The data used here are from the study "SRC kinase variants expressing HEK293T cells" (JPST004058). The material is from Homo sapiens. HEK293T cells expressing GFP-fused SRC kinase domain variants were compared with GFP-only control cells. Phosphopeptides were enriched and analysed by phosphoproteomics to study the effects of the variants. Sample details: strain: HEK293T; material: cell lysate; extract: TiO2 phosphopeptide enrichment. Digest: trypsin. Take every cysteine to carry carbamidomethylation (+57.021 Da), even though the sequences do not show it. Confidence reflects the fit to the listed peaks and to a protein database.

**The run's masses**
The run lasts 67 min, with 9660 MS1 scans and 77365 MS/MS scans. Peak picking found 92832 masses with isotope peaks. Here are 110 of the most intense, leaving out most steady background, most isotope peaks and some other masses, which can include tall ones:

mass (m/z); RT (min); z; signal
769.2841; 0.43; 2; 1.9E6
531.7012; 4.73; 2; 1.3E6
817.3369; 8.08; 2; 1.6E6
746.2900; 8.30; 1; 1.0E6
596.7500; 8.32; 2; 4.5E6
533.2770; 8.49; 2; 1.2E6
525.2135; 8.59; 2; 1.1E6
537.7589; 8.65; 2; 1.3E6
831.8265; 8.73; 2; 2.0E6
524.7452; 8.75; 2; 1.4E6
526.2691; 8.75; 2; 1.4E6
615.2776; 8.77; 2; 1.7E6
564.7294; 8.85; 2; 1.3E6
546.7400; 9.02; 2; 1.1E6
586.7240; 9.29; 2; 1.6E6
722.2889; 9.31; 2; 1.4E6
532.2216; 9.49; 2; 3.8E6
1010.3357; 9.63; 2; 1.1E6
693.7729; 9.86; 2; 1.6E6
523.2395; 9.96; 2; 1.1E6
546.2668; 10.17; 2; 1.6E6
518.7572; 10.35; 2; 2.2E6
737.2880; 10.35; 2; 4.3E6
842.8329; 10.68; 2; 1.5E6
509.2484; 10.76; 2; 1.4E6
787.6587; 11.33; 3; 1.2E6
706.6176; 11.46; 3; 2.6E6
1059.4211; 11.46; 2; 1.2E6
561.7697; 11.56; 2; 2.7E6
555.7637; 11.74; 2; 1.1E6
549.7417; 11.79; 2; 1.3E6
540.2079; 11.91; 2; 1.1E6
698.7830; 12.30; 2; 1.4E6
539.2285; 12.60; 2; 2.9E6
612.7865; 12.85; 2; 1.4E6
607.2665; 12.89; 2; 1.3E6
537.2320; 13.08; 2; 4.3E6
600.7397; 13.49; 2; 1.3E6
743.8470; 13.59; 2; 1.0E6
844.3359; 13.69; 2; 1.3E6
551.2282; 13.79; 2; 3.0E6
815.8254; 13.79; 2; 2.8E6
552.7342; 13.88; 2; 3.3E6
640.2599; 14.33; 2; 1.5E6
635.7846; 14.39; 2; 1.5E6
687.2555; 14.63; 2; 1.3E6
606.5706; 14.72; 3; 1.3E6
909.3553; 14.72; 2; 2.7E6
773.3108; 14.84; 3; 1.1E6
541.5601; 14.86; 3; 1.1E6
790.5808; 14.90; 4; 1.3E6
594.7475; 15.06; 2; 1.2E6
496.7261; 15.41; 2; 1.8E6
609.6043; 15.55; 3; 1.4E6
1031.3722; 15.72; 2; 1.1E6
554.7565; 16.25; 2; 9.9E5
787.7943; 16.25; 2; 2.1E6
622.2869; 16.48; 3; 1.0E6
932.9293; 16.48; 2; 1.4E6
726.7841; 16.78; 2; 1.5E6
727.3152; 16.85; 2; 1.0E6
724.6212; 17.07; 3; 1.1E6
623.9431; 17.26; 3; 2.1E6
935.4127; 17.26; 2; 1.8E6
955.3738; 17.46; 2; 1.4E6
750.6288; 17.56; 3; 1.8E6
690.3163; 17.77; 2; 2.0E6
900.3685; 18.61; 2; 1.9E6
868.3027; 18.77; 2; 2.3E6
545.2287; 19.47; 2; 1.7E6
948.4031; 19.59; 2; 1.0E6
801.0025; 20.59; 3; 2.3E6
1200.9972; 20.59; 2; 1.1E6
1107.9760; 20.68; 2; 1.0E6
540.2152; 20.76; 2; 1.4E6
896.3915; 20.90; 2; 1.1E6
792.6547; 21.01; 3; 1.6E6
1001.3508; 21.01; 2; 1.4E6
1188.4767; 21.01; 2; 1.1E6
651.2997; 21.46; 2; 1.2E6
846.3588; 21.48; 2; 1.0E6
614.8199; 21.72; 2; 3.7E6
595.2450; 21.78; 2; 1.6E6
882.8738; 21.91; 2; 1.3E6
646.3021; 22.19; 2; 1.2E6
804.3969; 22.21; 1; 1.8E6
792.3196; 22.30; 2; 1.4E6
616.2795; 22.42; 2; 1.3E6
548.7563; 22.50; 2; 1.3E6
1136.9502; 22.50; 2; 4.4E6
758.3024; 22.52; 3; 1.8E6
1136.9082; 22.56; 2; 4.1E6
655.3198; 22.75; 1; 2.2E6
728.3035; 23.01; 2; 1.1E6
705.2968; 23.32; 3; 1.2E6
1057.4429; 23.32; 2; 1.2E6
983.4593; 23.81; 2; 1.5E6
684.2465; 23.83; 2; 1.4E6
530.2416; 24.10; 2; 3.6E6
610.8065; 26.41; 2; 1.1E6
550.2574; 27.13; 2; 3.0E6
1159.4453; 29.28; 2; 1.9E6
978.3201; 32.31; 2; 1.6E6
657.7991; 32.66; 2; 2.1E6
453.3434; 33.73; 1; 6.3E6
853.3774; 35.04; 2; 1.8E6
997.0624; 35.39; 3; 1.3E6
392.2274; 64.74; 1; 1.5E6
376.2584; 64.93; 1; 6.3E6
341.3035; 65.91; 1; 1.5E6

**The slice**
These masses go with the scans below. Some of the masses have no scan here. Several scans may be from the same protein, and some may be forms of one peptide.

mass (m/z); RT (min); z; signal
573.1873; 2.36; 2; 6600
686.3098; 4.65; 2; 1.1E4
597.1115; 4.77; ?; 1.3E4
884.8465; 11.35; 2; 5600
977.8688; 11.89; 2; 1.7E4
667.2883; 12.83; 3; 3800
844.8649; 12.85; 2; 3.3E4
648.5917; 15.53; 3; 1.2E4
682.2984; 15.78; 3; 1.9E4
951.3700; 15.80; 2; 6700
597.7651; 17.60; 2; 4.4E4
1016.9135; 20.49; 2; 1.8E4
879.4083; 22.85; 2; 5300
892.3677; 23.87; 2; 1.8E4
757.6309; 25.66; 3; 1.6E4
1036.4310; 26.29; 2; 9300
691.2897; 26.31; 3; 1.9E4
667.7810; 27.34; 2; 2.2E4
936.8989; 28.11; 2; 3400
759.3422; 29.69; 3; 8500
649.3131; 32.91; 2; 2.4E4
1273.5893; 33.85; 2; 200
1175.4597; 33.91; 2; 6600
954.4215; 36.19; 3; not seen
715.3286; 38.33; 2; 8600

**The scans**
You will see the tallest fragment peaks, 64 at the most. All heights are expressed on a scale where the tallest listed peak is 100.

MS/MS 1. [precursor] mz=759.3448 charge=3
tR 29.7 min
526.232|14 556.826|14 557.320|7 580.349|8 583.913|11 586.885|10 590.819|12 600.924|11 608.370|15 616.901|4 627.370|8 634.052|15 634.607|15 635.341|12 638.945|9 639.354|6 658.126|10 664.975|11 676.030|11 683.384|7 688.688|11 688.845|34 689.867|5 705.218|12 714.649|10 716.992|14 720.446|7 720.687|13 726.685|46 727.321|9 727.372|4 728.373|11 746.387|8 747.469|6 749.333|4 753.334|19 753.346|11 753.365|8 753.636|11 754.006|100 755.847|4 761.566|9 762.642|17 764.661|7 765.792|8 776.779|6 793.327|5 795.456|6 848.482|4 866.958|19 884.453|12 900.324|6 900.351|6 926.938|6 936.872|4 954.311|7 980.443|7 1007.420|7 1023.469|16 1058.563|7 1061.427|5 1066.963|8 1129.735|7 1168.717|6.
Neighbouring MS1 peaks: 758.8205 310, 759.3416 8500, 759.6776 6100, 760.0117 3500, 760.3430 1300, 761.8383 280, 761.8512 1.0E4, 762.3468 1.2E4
Putative IDs:
1. ETSEGKTS[+79.9663]PS[+79.9663]PIRIEEEVK [outside chance, 25%]
2. ETS[+79.9663]EGKTSPS[+79.9663]PIRIEEEVK [outside chance, 20%]
3. ETSEGKT[+79.9663]SPS[+79.9663]PIRIEEEVK [outside chance, 10%]
4. other [uncertain, 45%]
The site of the modification is ambiguous.
Source protein: Histone acetyltransferase KAT6B (KAT6B, Q8WYB5), if the peptide is right
Ions assigned (first sequence): 746.387 is y6; 556.826 is y9++; 688.845 is y11++; 1023.469 is y17++; 900.324 is b8; 728.373 is y6-H2O; 1007.420 is b17-NH3++; 726.685 is precursor-H3PO4+++; 753.334 is precursor-H2O+++

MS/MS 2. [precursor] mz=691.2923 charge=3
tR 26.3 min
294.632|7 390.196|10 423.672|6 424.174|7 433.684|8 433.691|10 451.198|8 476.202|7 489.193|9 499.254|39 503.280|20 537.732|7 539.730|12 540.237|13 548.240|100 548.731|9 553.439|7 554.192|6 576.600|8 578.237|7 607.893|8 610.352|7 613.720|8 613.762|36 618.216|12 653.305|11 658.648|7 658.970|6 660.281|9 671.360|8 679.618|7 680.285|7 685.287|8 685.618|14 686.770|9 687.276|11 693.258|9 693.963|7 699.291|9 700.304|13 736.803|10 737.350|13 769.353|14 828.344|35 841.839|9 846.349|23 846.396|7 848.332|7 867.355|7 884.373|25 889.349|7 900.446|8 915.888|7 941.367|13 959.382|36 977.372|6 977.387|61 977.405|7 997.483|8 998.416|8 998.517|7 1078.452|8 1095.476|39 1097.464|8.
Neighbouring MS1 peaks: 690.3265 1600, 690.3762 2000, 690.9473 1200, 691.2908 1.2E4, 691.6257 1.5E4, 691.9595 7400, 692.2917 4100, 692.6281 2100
Putative IDs:
1. ENDKTEEMPNDS[+79.9663]VLENK [secure, 99%]
Source protein: Nuclear autoantigenic sperm protein (NASP, P49321)
Ions assigned: 390.196 is y3; 503.280 is y4; 769.353 is y6; 884.373 is y7; 998.416 is y8; 1095.476 is y9; 548.240 is y9++; 613.762 is y10++; 294.632 is b5++; 846.349 is b7; 423.672 is b7++; 977.387 is b8; 489.193 is b8++; 537.732 is b9++; 841.839 is b14++; 671.360 is y6-H3PO4; 867.355 is y7-NH3; 433.684 is y7-H2O++; 900.446 is y8-H3PO4; 997.483 is y9-H3PO4; 1078.452 is y9-NH3; 499.254 is y9-H3PO4++; 539.730 is y9-NH3++; 699.291 is b6-H2O; 828.344 is b7-H2O; 959.382 is b8-H2O; 686.770 is b12-H3PO4++; 685.287 is precursor-H2O+++; 685.618 is precursor-NH3+++; 540.237 is y9-NH3++ 13C; 687.276 is b12-H3PO4++ 13C

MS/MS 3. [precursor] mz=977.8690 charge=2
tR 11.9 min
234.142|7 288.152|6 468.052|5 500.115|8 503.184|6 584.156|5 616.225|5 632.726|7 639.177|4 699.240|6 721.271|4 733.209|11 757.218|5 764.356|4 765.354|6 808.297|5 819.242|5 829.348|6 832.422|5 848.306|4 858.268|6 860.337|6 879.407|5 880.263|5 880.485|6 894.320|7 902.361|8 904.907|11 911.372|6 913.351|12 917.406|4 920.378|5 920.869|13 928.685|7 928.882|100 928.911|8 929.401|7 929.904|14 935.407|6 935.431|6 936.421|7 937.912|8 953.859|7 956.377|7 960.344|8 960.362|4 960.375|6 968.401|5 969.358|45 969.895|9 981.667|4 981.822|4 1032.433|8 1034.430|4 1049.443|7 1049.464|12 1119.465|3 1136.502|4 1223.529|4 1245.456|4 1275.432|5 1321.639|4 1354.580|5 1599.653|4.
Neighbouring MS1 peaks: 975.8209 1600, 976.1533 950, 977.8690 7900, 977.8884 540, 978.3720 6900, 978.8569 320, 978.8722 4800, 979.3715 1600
Putative IDs:
1. MSGGS[+79.9663]TMSSGGGNTNNSNSK [uncertain, 45%]
2. MS[+79.9663]GGSTMSSGGGNTNNSNSK [outside chance, 30%]
3. MSGGST[+79.9663]MSSGGGNTNNSNSK [outside chance, 10%]
The site of the modification is ambiguous.
Source protein: LIM domain-binding protein 1 (LDB1, Q86U70)
Ions assigned (first sequence): 234.142 is y2; 764.356 is y7; 935.407 is y9; 1049.464 is y11; 1136.502 is y12; 1223.529 is y13; 1354.580 is y14; 500.115 is b5; 819.242 is b8; 917.406 is y9-H2O; 1032.433 is y11-NH3; 1119.465 is y12-NH3; 503.184 is b6-H3PO4; 721.271 is b8-H3PO4; 808.297 is b9-H3PO4; 928.882 is precursor-H3PO4++; 969.358 is precursor-NH3++

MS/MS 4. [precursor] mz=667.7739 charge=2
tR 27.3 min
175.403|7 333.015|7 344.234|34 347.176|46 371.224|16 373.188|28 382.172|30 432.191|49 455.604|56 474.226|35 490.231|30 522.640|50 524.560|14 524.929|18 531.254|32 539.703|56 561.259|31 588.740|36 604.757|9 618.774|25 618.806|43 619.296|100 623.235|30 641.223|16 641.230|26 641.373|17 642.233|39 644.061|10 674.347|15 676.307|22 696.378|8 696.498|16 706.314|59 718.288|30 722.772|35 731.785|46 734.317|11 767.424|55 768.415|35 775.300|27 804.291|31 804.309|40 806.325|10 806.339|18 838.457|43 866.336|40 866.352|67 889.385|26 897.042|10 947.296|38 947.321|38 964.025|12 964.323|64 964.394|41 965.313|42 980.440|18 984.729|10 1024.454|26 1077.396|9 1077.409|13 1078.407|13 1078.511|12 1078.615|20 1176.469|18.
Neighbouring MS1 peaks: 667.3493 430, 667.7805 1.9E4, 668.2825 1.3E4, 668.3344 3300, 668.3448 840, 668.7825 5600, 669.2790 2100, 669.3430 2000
Putative IDs:
1. SAVLCYS[+79.9663]PSDR [probable, 95%]
Source protein: Ankyrin repeat and LEM domain-containing protein 2 (ANKLE2, Q86XL3)
Ions assigned: 474.226 is y4; 641.230 is y5; 804.291 is y6; 964.323 is y7; 1077.409 is y8; 1176.469 is y9; 588.740 is y9++; 371.224 is b4; 531.254 is b5; 706.314 is y6-H3PO4; 866.352 is y7-H3PO4; 947.296 is y7-NH3; 1078.511 is y9-H3PO4; 676.307 is b6-H2O; 373.188 is internal VLC; 1078.407 is y8 13C

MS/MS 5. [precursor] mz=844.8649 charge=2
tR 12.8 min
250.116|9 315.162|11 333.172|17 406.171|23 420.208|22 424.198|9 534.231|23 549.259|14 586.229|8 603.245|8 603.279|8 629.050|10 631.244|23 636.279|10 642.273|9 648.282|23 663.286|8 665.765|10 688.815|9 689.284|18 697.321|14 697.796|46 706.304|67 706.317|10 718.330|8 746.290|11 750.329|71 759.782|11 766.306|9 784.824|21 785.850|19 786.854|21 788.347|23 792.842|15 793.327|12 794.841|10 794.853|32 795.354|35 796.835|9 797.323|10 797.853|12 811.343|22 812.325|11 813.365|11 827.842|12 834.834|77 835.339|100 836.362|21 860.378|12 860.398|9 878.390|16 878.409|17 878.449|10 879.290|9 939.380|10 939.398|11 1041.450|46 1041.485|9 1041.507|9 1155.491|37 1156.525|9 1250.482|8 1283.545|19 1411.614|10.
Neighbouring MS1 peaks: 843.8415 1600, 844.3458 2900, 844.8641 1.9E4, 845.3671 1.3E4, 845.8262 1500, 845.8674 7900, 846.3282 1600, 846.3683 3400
Putative IDs:
1. NYQQNYQNSESGEK [secure, 99%]
Source protein: Y-box-binding protein 1 (YBX1, P67809)
Ions assigned: 333.172 is y3; 420.208 is y4; 549.259 is y5; 636.279 is y6; 750.329 is y7; 878.390 is y8; 1041.450 is y9; 1155.491 is y10; 1283.545 is y11; 642.273 is y11++; 1411.614 is y12; 706.304 is y12++; 406.171 is b3; 534.231 is b4; 648.282 is b5; 811.343 is b6; 939.398 is b7; 315.162 is y3-H2O; 860.378 is y8-H2O; 697.796 is y12-NH3++; 631.244 is b5-NH3; 793.327 is b6-H2O; 250.116 is a2; 836.362 is precursor-NH3++

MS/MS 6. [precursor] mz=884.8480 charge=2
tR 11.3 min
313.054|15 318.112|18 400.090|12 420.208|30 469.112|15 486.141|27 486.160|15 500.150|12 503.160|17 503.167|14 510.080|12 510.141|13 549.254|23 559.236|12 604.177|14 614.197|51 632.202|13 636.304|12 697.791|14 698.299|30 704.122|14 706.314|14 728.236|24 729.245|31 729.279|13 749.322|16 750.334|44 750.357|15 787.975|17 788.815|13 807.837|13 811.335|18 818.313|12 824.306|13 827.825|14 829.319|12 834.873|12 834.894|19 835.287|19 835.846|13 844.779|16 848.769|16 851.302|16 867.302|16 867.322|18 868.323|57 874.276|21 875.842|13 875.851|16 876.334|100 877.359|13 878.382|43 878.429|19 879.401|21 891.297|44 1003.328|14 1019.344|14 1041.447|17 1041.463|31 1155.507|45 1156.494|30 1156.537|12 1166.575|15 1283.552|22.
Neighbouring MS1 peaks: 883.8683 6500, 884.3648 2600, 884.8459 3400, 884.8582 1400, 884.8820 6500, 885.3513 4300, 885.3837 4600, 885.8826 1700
Against scan 5, the neutral mass is about 79.97 Da heavier. The peaks in common include that scan's y4, y5, y7, y8, y9, y10, y11 and y12++. Moved by the same mass: that scan's b3 to 486.141, b4 to 614.197, b5 to 728.236, b6 to 891.297, b7 to 1019.344.
Putative IDs:
1. NY[+79.9663]QQNYQNSESGEK [secure, 99%]
Source protein: Y-box-binding protein 1 (YBX1, P67809)
Ions assigned: 420.208 is y4; 549.254 is y5; 750.334 is y7; 878.382 is y8; 1041.447 is y9; 1155.507 is y10; 1283.552 is y11; 706.314 is y12++; 827.825 is y13++; 486.141 is b3; 614.197 is b4; 728.236 is b5; 891.297 is b6; 1019.344 is b7; 697.791 is y12-NH3++; 469.112 is b3-NH3; 874.276 is b6-NH3; 835.846 is precursor-H3PO4++; 875.842 is precursor-H2O++; 876.334 is precursor-NH3++

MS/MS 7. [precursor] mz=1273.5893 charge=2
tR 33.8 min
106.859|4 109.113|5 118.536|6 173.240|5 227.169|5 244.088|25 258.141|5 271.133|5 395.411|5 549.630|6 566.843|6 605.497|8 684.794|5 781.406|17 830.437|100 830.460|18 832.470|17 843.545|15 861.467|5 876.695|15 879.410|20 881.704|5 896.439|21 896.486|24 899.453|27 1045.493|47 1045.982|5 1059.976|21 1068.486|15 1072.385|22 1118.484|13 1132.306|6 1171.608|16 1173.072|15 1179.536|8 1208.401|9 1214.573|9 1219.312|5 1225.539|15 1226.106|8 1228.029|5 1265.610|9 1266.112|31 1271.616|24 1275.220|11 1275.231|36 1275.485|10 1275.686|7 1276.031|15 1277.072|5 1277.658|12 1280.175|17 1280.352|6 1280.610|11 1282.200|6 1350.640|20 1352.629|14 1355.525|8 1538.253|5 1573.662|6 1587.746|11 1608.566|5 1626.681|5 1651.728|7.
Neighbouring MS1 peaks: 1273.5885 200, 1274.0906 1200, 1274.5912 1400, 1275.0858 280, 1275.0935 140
Putative IDs:
1. DGAVNGPSVVGDQT[+79.9663]PIEPQTSIER [probable, 90%]
Source protein: Nuclear autoantigenic sperm protein (NASP, P49321)
Ions assigned: 830.437 is y7; 1350.640 is y11; 1045.493 is y19++; 244.088 is b3; 896.439 is b10; 1068.486 is b12; 879.410 is b10-NH3; 1179.536 is b13-NH3

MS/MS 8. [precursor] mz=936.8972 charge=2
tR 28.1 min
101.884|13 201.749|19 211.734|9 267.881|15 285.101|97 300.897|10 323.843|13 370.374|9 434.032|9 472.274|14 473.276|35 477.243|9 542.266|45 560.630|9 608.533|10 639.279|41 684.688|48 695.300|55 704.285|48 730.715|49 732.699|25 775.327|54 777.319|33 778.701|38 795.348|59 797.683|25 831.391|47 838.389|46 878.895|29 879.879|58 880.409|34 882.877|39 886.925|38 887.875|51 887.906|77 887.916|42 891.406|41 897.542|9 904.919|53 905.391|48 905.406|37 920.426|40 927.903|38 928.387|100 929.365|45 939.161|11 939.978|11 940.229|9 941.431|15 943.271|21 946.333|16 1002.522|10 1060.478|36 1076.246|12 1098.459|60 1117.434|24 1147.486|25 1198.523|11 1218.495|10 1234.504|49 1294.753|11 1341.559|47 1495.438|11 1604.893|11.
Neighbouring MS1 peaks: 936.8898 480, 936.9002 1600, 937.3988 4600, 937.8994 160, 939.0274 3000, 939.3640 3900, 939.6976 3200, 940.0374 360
Putative IDs: not identified

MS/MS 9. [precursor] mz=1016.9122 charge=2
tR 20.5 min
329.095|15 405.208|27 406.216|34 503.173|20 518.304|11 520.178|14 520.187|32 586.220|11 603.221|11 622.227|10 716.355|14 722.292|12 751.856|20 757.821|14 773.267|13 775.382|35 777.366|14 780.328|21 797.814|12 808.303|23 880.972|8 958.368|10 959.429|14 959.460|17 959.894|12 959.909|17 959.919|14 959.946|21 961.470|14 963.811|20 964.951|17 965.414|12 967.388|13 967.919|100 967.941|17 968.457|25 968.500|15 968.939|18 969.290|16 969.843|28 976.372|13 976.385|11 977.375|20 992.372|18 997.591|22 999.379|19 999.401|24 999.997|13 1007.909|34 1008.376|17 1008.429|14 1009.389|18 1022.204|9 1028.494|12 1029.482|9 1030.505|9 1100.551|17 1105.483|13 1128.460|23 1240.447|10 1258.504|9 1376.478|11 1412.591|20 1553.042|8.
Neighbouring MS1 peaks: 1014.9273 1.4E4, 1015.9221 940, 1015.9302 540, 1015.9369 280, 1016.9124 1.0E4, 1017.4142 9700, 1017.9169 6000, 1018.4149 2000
Putative IDs:
1. NCSASTSQAS[+79.9663]PSPCITER [probable, 90%]
Source protein: a variant or close relative of ADP-ribosylation factor-like protein 6-interacting protein 4 (ARL6IP4, Q66PJ3)
Ions assigned: 405.208 is y3; 518.304 is y4; 775.382 is y6; 959.460 is y8; 1412.591 is y12; 959.894 is y17++; 520.178 is b5; 1028.494 is y9-H3PO4; 751.856 is y14-H3PO4++; 603.221 is b6-H2O; 976.385 is b10-H3PO4; 1240.447 is b12-H2O; 967.919 is precursor-H3PO4++; 1007.909 is precursor-H2O++; 1008.376 is precursor-NH3++

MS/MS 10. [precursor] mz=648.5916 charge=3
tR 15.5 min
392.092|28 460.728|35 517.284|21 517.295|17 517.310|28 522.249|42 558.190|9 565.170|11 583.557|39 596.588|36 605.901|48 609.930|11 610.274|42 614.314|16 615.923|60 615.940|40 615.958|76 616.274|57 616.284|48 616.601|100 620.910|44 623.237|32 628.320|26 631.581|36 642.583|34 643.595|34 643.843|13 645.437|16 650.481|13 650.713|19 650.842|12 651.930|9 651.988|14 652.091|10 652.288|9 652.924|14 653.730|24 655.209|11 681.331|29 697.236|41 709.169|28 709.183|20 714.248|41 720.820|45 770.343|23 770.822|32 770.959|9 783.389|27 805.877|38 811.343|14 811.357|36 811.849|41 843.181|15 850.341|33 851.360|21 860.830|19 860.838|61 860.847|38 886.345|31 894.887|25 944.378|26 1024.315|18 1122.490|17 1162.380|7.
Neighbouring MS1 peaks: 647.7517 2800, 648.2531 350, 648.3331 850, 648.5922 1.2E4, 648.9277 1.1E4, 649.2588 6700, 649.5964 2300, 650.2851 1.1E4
Putative IDs:
1. S[+79.9663]HSDSDLSDHHEPICK [outside chance, 30%]
2. SHS[+79.9663]DSDLSDHHEPICK [outside chance, 20%]
3. SHSDS[+79.9663]DLSDHHEPICK [outside chance, 5%]
4. other [uncertain, 45%]
The site of the modification is ambiguous.
Source protein: Protein phosphatase Slingshot homolog 2 (SSH2, Q76I76), if the peptide is right
Ions assigned (first sequence): 517.284 is y4; 783.389 is y6; 460.728 is y7++; 1122.490 is y9; 392.092 is b3; 709.183 is b6; 1024.315 is b9; 714.248 is b12++; 628.320 is y5-H2O; 811.343 is y14-H2O++; 811.849 is y14-NH3++; 850.341 is b15-H3PO4++; 615.940 is precursor-H3PO4+++; 642.583 is precursor-H2O+++; 616.274 is precursor-H3PO4+++ 13C

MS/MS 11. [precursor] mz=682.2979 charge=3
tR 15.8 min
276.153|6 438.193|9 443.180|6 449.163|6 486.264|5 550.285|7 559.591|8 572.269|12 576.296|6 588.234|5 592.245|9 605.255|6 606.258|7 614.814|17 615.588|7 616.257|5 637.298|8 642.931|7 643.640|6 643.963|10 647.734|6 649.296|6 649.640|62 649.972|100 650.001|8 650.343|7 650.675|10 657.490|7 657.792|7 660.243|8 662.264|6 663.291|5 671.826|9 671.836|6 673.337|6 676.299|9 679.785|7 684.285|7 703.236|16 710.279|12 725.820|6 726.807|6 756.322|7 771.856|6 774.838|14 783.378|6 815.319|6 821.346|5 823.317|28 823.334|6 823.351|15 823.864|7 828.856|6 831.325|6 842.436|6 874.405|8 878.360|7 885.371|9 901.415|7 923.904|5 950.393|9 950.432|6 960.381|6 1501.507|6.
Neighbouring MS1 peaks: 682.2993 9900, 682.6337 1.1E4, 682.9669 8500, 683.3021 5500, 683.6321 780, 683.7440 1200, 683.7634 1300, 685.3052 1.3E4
Putative IDs:
1. SLAKPETDKEQDS[+79.9663]EMEK [probable, 90%]
Source protein: Nuclear autoantigenic sperm protein (NASP, P49321)
Ions assigned: 276.153 is y2; 703.236 is y5; 710.279 is y11++; 823.317 is y13++; 615.588 is y15+++; 842.436 is b8; 550.285 is b10++; 671.826 is b12++; 885.371 is b15++; 605.255 is y5-H3PO4; 878.360 is y14-H2O++; 649.640 is precursor-H3PO4+++; 676.299 is precursor-H2O+++; 443.180 is internal PETD; 649.972 is precursor-H3PO4+++ 13C

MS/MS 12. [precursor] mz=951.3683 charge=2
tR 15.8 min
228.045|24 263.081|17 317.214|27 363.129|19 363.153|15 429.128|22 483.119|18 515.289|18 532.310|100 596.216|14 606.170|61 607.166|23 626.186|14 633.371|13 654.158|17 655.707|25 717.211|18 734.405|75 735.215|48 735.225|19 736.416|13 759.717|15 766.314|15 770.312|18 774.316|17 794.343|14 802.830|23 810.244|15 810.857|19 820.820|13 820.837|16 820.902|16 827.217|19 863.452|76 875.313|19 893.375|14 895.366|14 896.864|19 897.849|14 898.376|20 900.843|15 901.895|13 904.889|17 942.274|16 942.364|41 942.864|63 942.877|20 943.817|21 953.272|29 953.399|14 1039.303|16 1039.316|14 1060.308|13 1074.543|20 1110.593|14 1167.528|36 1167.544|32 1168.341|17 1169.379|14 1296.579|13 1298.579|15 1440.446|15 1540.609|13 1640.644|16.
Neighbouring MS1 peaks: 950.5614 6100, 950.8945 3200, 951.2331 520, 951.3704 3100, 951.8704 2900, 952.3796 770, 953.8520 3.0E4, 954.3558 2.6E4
Putative IDs:
1. TCTY[+79.9663]EGCSETTSQVAK [secure, 99%]
Source protein: Regulatory factor X-associated protein (RFXAP, O00287)
Ions assigned: 317.214 is y3; 532.310 is y5; 734.405 is y7; 863.452 is y8; 1167.528 is y11; 1296.579 is y12; 770.312 is y13++; 1640.644 is y14; 820.837 is y14++; 900.843 is y15++; 363.129 is b3; 606.170 is b4; 735.215 is b5; 1039.303 is b8; 1168.341 is b9; 515.289 is y5-NH3; 942.364 is precursor-H2O++; 942.864 is precursor-NH3++

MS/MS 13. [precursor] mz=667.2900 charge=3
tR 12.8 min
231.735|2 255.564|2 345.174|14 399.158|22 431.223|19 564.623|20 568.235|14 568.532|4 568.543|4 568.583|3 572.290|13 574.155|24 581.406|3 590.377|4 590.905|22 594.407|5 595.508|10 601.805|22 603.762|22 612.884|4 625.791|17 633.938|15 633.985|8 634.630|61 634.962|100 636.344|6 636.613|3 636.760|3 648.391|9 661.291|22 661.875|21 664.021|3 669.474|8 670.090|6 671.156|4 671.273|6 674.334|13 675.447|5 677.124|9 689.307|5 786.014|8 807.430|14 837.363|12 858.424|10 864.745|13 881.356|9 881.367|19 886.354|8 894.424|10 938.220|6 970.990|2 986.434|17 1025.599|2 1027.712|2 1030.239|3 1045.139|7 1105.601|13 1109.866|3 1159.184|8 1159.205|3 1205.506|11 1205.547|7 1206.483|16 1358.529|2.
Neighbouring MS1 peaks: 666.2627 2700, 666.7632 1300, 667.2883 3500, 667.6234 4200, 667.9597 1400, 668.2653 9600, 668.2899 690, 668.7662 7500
Putative IDs:
1. TKDPTHDVKT[+79.9663]PNT[+79.9663]ETR [uncertain, 40%]
2. TKDPTHDVKT[+79.9663]PNTET[+79.9663]R [outside chance, 35%]
3. other [outside chance, 25%]
The site of the modification is ambiguous.
Source protein: Cytoskeleton-associated protein 2 (CKAP2, Q8WWK9), if the peptide is right
Ions assigned (first sequence): 399.158 is y6++; 1205.506 is y9; 590.905 is y14+++; 345.174 is b3; 894.424 is b8; 601.805 is b11-H3PO4++; 634.630 is precursor-H3PO4+++; 661.291 is precursor-H2O+++; 634.962 is precursor-H3PO4+++ 13C

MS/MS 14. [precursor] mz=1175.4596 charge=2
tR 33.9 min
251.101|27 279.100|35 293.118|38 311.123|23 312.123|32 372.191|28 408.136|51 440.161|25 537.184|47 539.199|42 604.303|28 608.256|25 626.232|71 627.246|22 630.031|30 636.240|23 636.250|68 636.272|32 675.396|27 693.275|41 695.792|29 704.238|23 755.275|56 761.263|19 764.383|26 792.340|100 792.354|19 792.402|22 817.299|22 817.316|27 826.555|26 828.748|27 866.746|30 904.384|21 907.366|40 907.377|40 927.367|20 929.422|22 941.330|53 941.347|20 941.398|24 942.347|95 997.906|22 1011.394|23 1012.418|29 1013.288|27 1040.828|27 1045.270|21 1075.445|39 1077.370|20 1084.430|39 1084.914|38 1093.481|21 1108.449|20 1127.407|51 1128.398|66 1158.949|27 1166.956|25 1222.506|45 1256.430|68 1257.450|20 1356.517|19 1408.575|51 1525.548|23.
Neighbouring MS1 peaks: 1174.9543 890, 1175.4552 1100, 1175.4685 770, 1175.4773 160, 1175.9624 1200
Putative IDs:
1. DYEEVGVDSVEGEGEEEGEEY selected as M+1 [probable, 90%]
Source protein: Tubulin alpha-1A chain (TUBA1A, Q71U36) (or a close relative)
Ions assigned: 311.123 is y2; 440.161 is y3; 626.232 is y5; 755.275 is y6; 941.330 is y8; 1127.407 is y10; 1256.430 is y11; 279.100 is b2; 408.136 is b3; 537.184 is b4; 636.250 is b5; 693.275 is b6; 792.340 is b7; 907.366 is b8; 1093.481 is b10; 1222.506 is b11; 1408.575 is b13; 293.118 is y2-H2O; 1075.445 is b10-H2O; 251.101 is a2; 608.256 is a5

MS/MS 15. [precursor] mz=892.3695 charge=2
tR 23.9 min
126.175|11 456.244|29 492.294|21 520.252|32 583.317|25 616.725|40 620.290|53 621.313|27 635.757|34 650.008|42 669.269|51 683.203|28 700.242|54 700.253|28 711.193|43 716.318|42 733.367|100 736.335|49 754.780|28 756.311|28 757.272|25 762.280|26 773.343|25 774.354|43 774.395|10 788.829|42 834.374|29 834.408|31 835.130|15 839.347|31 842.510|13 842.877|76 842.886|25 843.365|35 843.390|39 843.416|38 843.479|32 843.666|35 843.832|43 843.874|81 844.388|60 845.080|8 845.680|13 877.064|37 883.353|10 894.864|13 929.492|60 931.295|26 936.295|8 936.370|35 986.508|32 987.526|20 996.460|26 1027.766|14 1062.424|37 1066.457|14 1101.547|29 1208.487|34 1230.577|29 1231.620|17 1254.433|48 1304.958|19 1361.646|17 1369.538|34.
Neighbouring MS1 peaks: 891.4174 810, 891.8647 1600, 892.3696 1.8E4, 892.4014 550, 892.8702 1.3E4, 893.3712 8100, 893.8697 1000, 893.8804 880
Putative IDs:
1. S[+79.9663]AGEEEDGPVLTDEQK [probable, 90%]
Source protein: ADP-ribosylation factor-like protein 6-interacting protein 4 (ARL6IP4, Q66PJ3)
Ions assigned: 620.290 is y5; 733.367 is y6; 929.492 is y8; 986.508 is y9; 1101.547 is y10; 1230.577 is y11; 773.343 is y14++; 683.203 is b6; 456.244 is y8-H2O++; 736.335 is y13-NH3++; 700.242 is b7-H3PO4; 757.272 is b8-H3PO4; 1066.457 is b11-H3PO4; 843.390 is precursor-H3PO4++; 883.353 is precursor-H2O++

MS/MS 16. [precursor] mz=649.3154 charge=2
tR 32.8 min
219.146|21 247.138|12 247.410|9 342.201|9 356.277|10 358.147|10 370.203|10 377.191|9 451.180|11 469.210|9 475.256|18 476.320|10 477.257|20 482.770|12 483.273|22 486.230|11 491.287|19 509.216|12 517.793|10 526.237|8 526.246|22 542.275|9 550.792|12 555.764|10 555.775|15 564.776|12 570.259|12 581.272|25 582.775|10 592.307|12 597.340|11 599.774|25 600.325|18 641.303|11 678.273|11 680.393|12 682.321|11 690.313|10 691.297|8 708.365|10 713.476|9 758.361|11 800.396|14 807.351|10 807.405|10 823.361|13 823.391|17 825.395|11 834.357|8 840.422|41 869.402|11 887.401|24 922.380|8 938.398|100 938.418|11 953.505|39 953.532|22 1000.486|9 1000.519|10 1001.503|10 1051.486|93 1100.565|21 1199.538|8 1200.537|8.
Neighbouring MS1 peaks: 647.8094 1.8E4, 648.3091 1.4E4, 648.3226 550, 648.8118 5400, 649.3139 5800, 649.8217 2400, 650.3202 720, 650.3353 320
Putative IDs:
1. VFIDQNLS[+79.9663]PGK [secure, 99%]
Source protein: Transcription factor Dp-1 (TFDP1, Q14186)
Ions assigned: 581.272 is y5; 938.398 is y8; 1051.486 is y9; 526.246 is y9++; 599.774 is y10++; 475.256 is b4; 597.340 is y6-H3PO4; 840.422 is y8-H3PO4; 953.505 is y9-H3PO4; 477.257 is y9-H3PO4++; 1100.565 is y10-H3PO4; 550.792 is y10-H3PO4++; 219.146 is a2; 600.325 is precursor-H3PO4++

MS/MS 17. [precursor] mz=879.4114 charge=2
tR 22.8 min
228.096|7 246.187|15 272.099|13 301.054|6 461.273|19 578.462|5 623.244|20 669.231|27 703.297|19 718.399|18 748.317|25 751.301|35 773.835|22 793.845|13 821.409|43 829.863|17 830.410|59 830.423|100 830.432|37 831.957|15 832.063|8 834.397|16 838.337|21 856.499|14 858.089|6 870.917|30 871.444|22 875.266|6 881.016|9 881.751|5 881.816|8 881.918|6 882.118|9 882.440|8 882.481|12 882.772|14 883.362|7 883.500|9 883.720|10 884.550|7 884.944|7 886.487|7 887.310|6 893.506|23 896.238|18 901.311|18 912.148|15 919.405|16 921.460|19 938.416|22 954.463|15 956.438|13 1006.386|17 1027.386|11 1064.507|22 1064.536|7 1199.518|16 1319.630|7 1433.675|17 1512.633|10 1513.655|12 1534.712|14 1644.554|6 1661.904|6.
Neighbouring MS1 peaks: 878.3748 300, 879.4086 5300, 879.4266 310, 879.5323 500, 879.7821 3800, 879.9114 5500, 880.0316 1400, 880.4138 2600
Putative IDs:
1. RAS[+79.9663]DLAGSVDTGSAGSVK [probable, 90%]
Source protein: Caskin-1 (CASKIN1, Q8WXD9)
Ions assigned: 461.273 is y5; 821.409 is y9; 1064.536 is y12; 623.244 is b5; 751.301 is b7; 838.337 is b8; 1512.633 is b16; 1513.655 is y16-NH3; 919.405 is b9-H2O; 954.463 is b10-H3PO4; 748.317 is b16-NH3++; 830.423 is precursor-H3PO4++

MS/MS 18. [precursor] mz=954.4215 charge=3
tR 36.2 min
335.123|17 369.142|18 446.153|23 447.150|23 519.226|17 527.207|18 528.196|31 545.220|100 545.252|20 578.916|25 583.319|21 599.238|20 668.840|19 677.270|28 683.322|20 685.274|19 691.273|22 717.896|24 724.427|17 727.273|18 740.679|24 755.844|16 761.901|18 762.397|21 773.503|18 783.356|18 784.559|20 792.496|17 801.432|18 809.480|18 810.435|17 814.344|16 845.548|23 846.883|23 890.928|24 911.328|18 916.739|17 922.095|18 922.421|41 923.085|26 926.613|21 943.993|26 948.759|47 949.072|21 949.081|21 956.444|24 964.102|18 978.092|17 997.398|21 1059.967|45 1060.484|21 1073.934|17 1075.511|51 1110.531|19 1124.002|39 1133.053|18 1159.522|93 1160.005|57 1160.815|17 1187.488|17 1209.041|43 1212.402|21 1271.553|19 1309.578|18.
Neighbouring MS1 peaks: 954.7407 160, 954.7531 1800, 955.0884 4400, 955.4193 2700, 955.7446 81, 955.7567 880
Putative IDs: no confident match

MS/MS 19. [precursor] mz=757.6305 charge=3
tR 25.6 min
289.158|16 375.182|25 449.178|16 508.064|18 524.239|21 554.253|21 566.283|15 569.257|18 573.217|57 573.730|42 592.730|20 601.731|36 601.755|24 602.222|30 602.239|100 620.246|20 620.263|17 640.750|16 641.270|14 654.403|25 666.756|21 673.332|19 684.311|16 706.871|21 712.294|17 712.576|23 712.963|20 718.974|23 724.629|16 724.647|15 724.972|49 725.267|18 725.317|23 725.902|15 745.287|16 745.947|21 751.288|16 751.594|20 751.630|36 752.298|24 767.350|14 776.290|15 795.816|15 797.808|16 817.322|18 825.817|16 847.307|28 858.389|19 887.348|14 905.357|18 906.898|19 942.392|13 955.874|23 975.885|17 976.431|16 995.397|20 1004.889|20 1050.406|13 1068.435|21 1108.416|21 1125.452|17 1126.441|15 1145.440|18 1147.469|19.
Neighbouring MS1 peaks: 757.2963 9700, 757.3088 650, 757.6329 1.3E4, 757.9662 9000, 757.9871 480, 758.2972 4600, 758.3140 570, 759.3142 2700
Putative IDs:
1. DFQEY[+79.9663]VEPGEDFPAS[+79.9663]PQR [uncertain, 40%]
2. NMGGPYGGGNYGPGGS[+79.9663]GGSGGYGGR selected as M+1 [outside chance, 20%]
3. other [uncertain, 40%]
More than one peptide fits the precursor and some of the fragments.
Source protein: Cytoplasmic dynein 1 light intermediate chain 1 (DYNC1LI1, Q9Y6G9), if the peptide is right
Ions assigned (first sequence): 1126.441 is y9; 1004.889 is y16++; 1145.440 is b9; 620.263 is y5-H2O; 724.972 is precursor-H3PO4+++; 751.630 is precursor-H2O+++

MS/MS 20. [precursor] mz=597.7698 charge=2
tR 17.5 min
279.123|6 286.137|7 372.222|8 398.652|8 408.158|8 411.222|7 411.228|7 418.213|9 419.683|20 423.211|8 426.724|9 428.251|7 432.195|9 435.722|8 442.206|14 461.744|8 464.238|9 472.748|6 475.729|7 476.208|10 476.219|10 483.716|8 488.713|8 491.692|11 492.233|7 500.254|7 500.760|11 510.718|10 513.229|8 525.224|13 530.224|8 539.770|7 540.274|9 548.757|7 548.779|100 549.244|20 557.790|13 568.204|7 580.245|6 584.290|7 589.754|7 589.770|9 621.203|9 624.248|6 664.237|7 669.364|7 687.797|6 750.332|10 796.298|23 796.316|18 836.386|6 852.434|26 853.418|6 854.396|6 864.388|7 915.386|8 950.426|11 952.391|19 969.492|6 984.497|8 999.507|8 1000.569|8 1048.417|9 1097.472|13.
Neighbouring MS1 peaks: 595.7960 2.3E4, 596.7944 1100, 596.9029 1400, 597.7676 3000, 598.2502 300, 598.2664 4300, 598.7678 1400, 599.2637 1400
Putative IDs:
1. PFSNS[+79.9663]HNALK [uncertain, 45%]
2. PFS[+79.9663]NSHNALK [uncertain, 45%]
The site of the modification is ambiguous.
Source protein: Creatine kinase B-type (CKB, P12277)
Ions assigned (first sequence): 432.195 is y7++; 950.426 is y8; 1097.472 is y9; 549.244 is y9++; 1048.417 is b9; 428.251 is y4-NH3; 852.434 is y8-H3PO4; 426.724 is y8-H3PO4++; 999.507 is y9-H3PO4; 500.254 is y9-H3PO4++; 475.729 is b9-H3PO4++; 548.779 is precursor-H3PO4++

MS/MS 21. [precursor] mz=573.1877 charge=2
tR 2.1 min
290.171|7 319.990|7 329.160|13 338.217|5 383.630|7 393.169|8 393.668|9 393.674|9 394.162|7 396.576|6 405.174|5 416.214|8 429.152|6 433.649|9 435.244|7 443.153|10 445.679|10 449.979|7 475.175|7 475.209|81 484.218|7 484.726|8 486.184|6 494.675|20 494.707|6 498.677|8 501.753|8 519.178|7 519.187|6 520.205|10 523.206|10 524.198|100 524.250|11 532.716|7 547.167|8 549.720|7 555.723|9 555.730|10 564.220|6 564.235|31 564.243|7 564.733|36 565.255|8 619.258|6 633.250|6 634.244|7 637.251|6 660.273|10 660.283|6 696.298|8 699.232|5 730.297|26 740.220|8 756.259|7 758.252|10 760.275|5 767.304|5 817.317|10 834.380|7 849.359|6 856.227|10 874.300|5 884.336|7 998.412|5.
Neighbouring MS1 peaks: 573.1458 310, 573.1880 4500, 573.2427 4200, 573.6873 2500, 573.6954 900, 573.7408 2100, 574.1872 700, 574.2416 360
Putative IDs:
1. S[+79.9663]RSS[+79.9663]YDDR [outside chance, 30%]
2. SRS[+79.9663]S[+79.9663]YDDR [outside chance, 20%]
3. SRSS[+79.9663]Y[+79.9663]DDR [outside chance, 10%]
4. S[+79.9663]RS[+79.9663]SYDDR [outside chance, 10%]
5. other [outside chance, 30%]
The site of the modification is ambiguous.
Source protein: Dual specificity protein kinase CLK2 (CLK2, P49760), if the peptide is right
Ions assigned (first sequence): 405.174 is y3; 856.227 is b6; 637.251 is y5-H3PO4; 758.252 is b6-H3PO4; 524.198 is precursor-H3PO4++

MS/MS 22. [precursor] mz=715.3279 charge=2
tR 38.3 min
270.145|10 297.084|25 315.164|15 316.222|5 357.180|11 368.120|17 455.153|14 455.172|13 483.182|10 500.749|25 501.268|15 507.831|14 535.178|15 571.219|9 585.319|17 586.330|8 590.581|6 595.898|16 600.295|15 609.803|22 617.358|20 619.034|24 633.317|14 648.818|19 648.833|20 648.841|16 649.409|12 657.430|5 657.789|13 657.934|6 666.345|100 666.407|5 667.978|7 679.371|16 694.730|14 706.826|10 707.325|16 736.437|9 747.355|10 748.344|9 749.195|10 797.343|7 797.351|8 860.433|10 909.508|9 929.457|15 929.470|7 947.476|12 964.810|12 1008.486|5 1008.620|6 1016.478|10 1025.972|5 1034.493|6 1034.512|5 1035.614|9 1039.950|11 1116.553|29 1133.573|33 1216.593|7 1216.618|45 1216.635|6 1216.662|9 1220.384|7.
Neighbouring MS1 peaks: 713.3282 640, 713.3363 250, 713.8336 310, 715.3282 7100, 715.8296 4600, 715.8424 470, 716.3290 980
Putative IDs:
1. RVS[+79.9663]PLNLSSVT[+79.9663]P [secure, 98%]
Source protein: Cell division cycle protein 23 homolog (CDC23, Q9UJX2)
Ions assigned: 297.084 is y2; 483.182 is y4; 797.343 is y7; 633.317 is b5; 747.355 is b6; 860.433 is b7; 947.476 is b8; 1034.512 is b9; 1133.573 is b10; 657.789 is b11++; 585.319 is y6-H3PO4; 909.508 is y9-H3PO4; 929.457 is b8-H2O; 1016.478 is b9-H2O; 1035.614 is b10-H3PO4; 1116.553 is b10-NH3; 1216.618 is b11-H3PO4; 666.345 is precursor-H3PO4++; 706.826 is precursor-NH3++; 315.164 is internal NLS; 368.120 is internal SVT[+79.9663]; 455.153 is internal SSVT[+79.9663]; 707.325 is precursor-NH3++ 13C

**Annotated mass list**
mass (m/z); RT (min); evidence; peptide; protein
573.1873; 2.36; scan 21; S[+79.9663]RSS[+79.9663]YDDR (only a guess); CLK2, if the peptide is right
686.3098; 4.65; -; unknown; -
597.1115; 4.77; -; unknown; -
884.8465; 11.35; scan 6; NY[+79.9663]QQNYQNSESGEK; YBX1
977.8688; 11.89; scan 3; MSGGS[+79.9663]TMSSGGGNTNNSNSK (site uncertain); LDB1
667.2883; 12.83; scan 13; TKDPTHDVKT[+79.9663]PNT[+79.9663]ETR (only a guess); CKAP2, if the peptide is right
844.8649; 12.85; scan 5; NYQQNYQNSESGEK; YBX1
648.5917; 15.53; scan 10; S[+79.9663]HSDSDLSDHHEPICK (only a guess); SSH2, if the peptide is right
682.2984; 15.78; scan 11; SLAKPETDKEQDS[+79.9663]EMEK; NASP
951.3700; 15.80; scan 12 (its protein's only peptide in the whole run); TCTY[+79.9663]EGCSETTSQVAK; RFXAP (rests on one peptide)
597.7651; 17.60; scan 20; PFSNS[+79.9663]HNALK (site uncertain); CKB
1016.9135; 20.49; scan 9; NCSASTSQAS[+79.9663]PSPCITER; a variant or close relative of ARL6IP4
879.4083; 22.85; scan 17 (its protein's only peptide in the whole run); RAS[+79.9663]DLAGSVDTGSAGSVK; CASKIN1 (rests on one peptide)
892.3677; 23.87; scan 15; S[+79.9663]AGEEEDGPVLTDEQK; ARL6IP4
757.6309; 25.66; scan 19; DFQEY[+79.9663]VEPGEDFPAS[+79.9663]PQR (only a guess); DYNC1LI1, if the peptide is right
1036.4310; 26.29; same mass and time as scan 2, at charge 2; ENDKTEEMPNDS[+79.9663]VLENK; NASP
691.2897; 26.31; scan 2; ENDKTEEMPNDS[+79.9663]VLENK; NASP
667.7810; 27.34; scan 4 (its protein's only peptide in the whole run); SAVLCYS[+79.9663]PSDR; ANKLE2 (rests on one peptide)
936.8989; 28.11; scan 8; unknown; -
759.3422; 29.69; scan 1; ETSEGKTS[+79.9663]PS[+79.9663]PIRIEEEVK (only a guess); KAT6B, if the peptide is right
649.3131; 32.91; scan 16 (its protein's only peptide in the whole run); VFIDQNLS[+79.9663]PGK; TFDP1 (rests on one peptide)
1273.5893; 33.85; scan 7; DGAVNGPSVVGDQT[+79.9663]PIEPQTSIER; NASP
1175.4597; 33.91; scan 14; DYEEVGVDSVEGEGEEEGEEY selected as M+1; TUBA1A (or a close relative)
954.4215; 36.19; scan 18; unknown; -
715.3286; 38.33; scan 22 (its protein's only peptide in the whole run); RVS[+79.9663]PLNLSSVT[+79.9663]P; CDC23 (rests on one peptide)

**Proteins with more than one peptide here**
- Scans 2, 7 and 11: 3 peptides of Nuclear autoantigenic sperm protein (NASP, P49321). These scans cover residues 164-180, 377-400 and 486-502 of its 788 residues.
- Scans 9 and 15: 2 peptides of ADP-ribosylation factor-like protein 6-interacting protein 4 (ARL6IP4, Q66PJ3) or of its close relatives.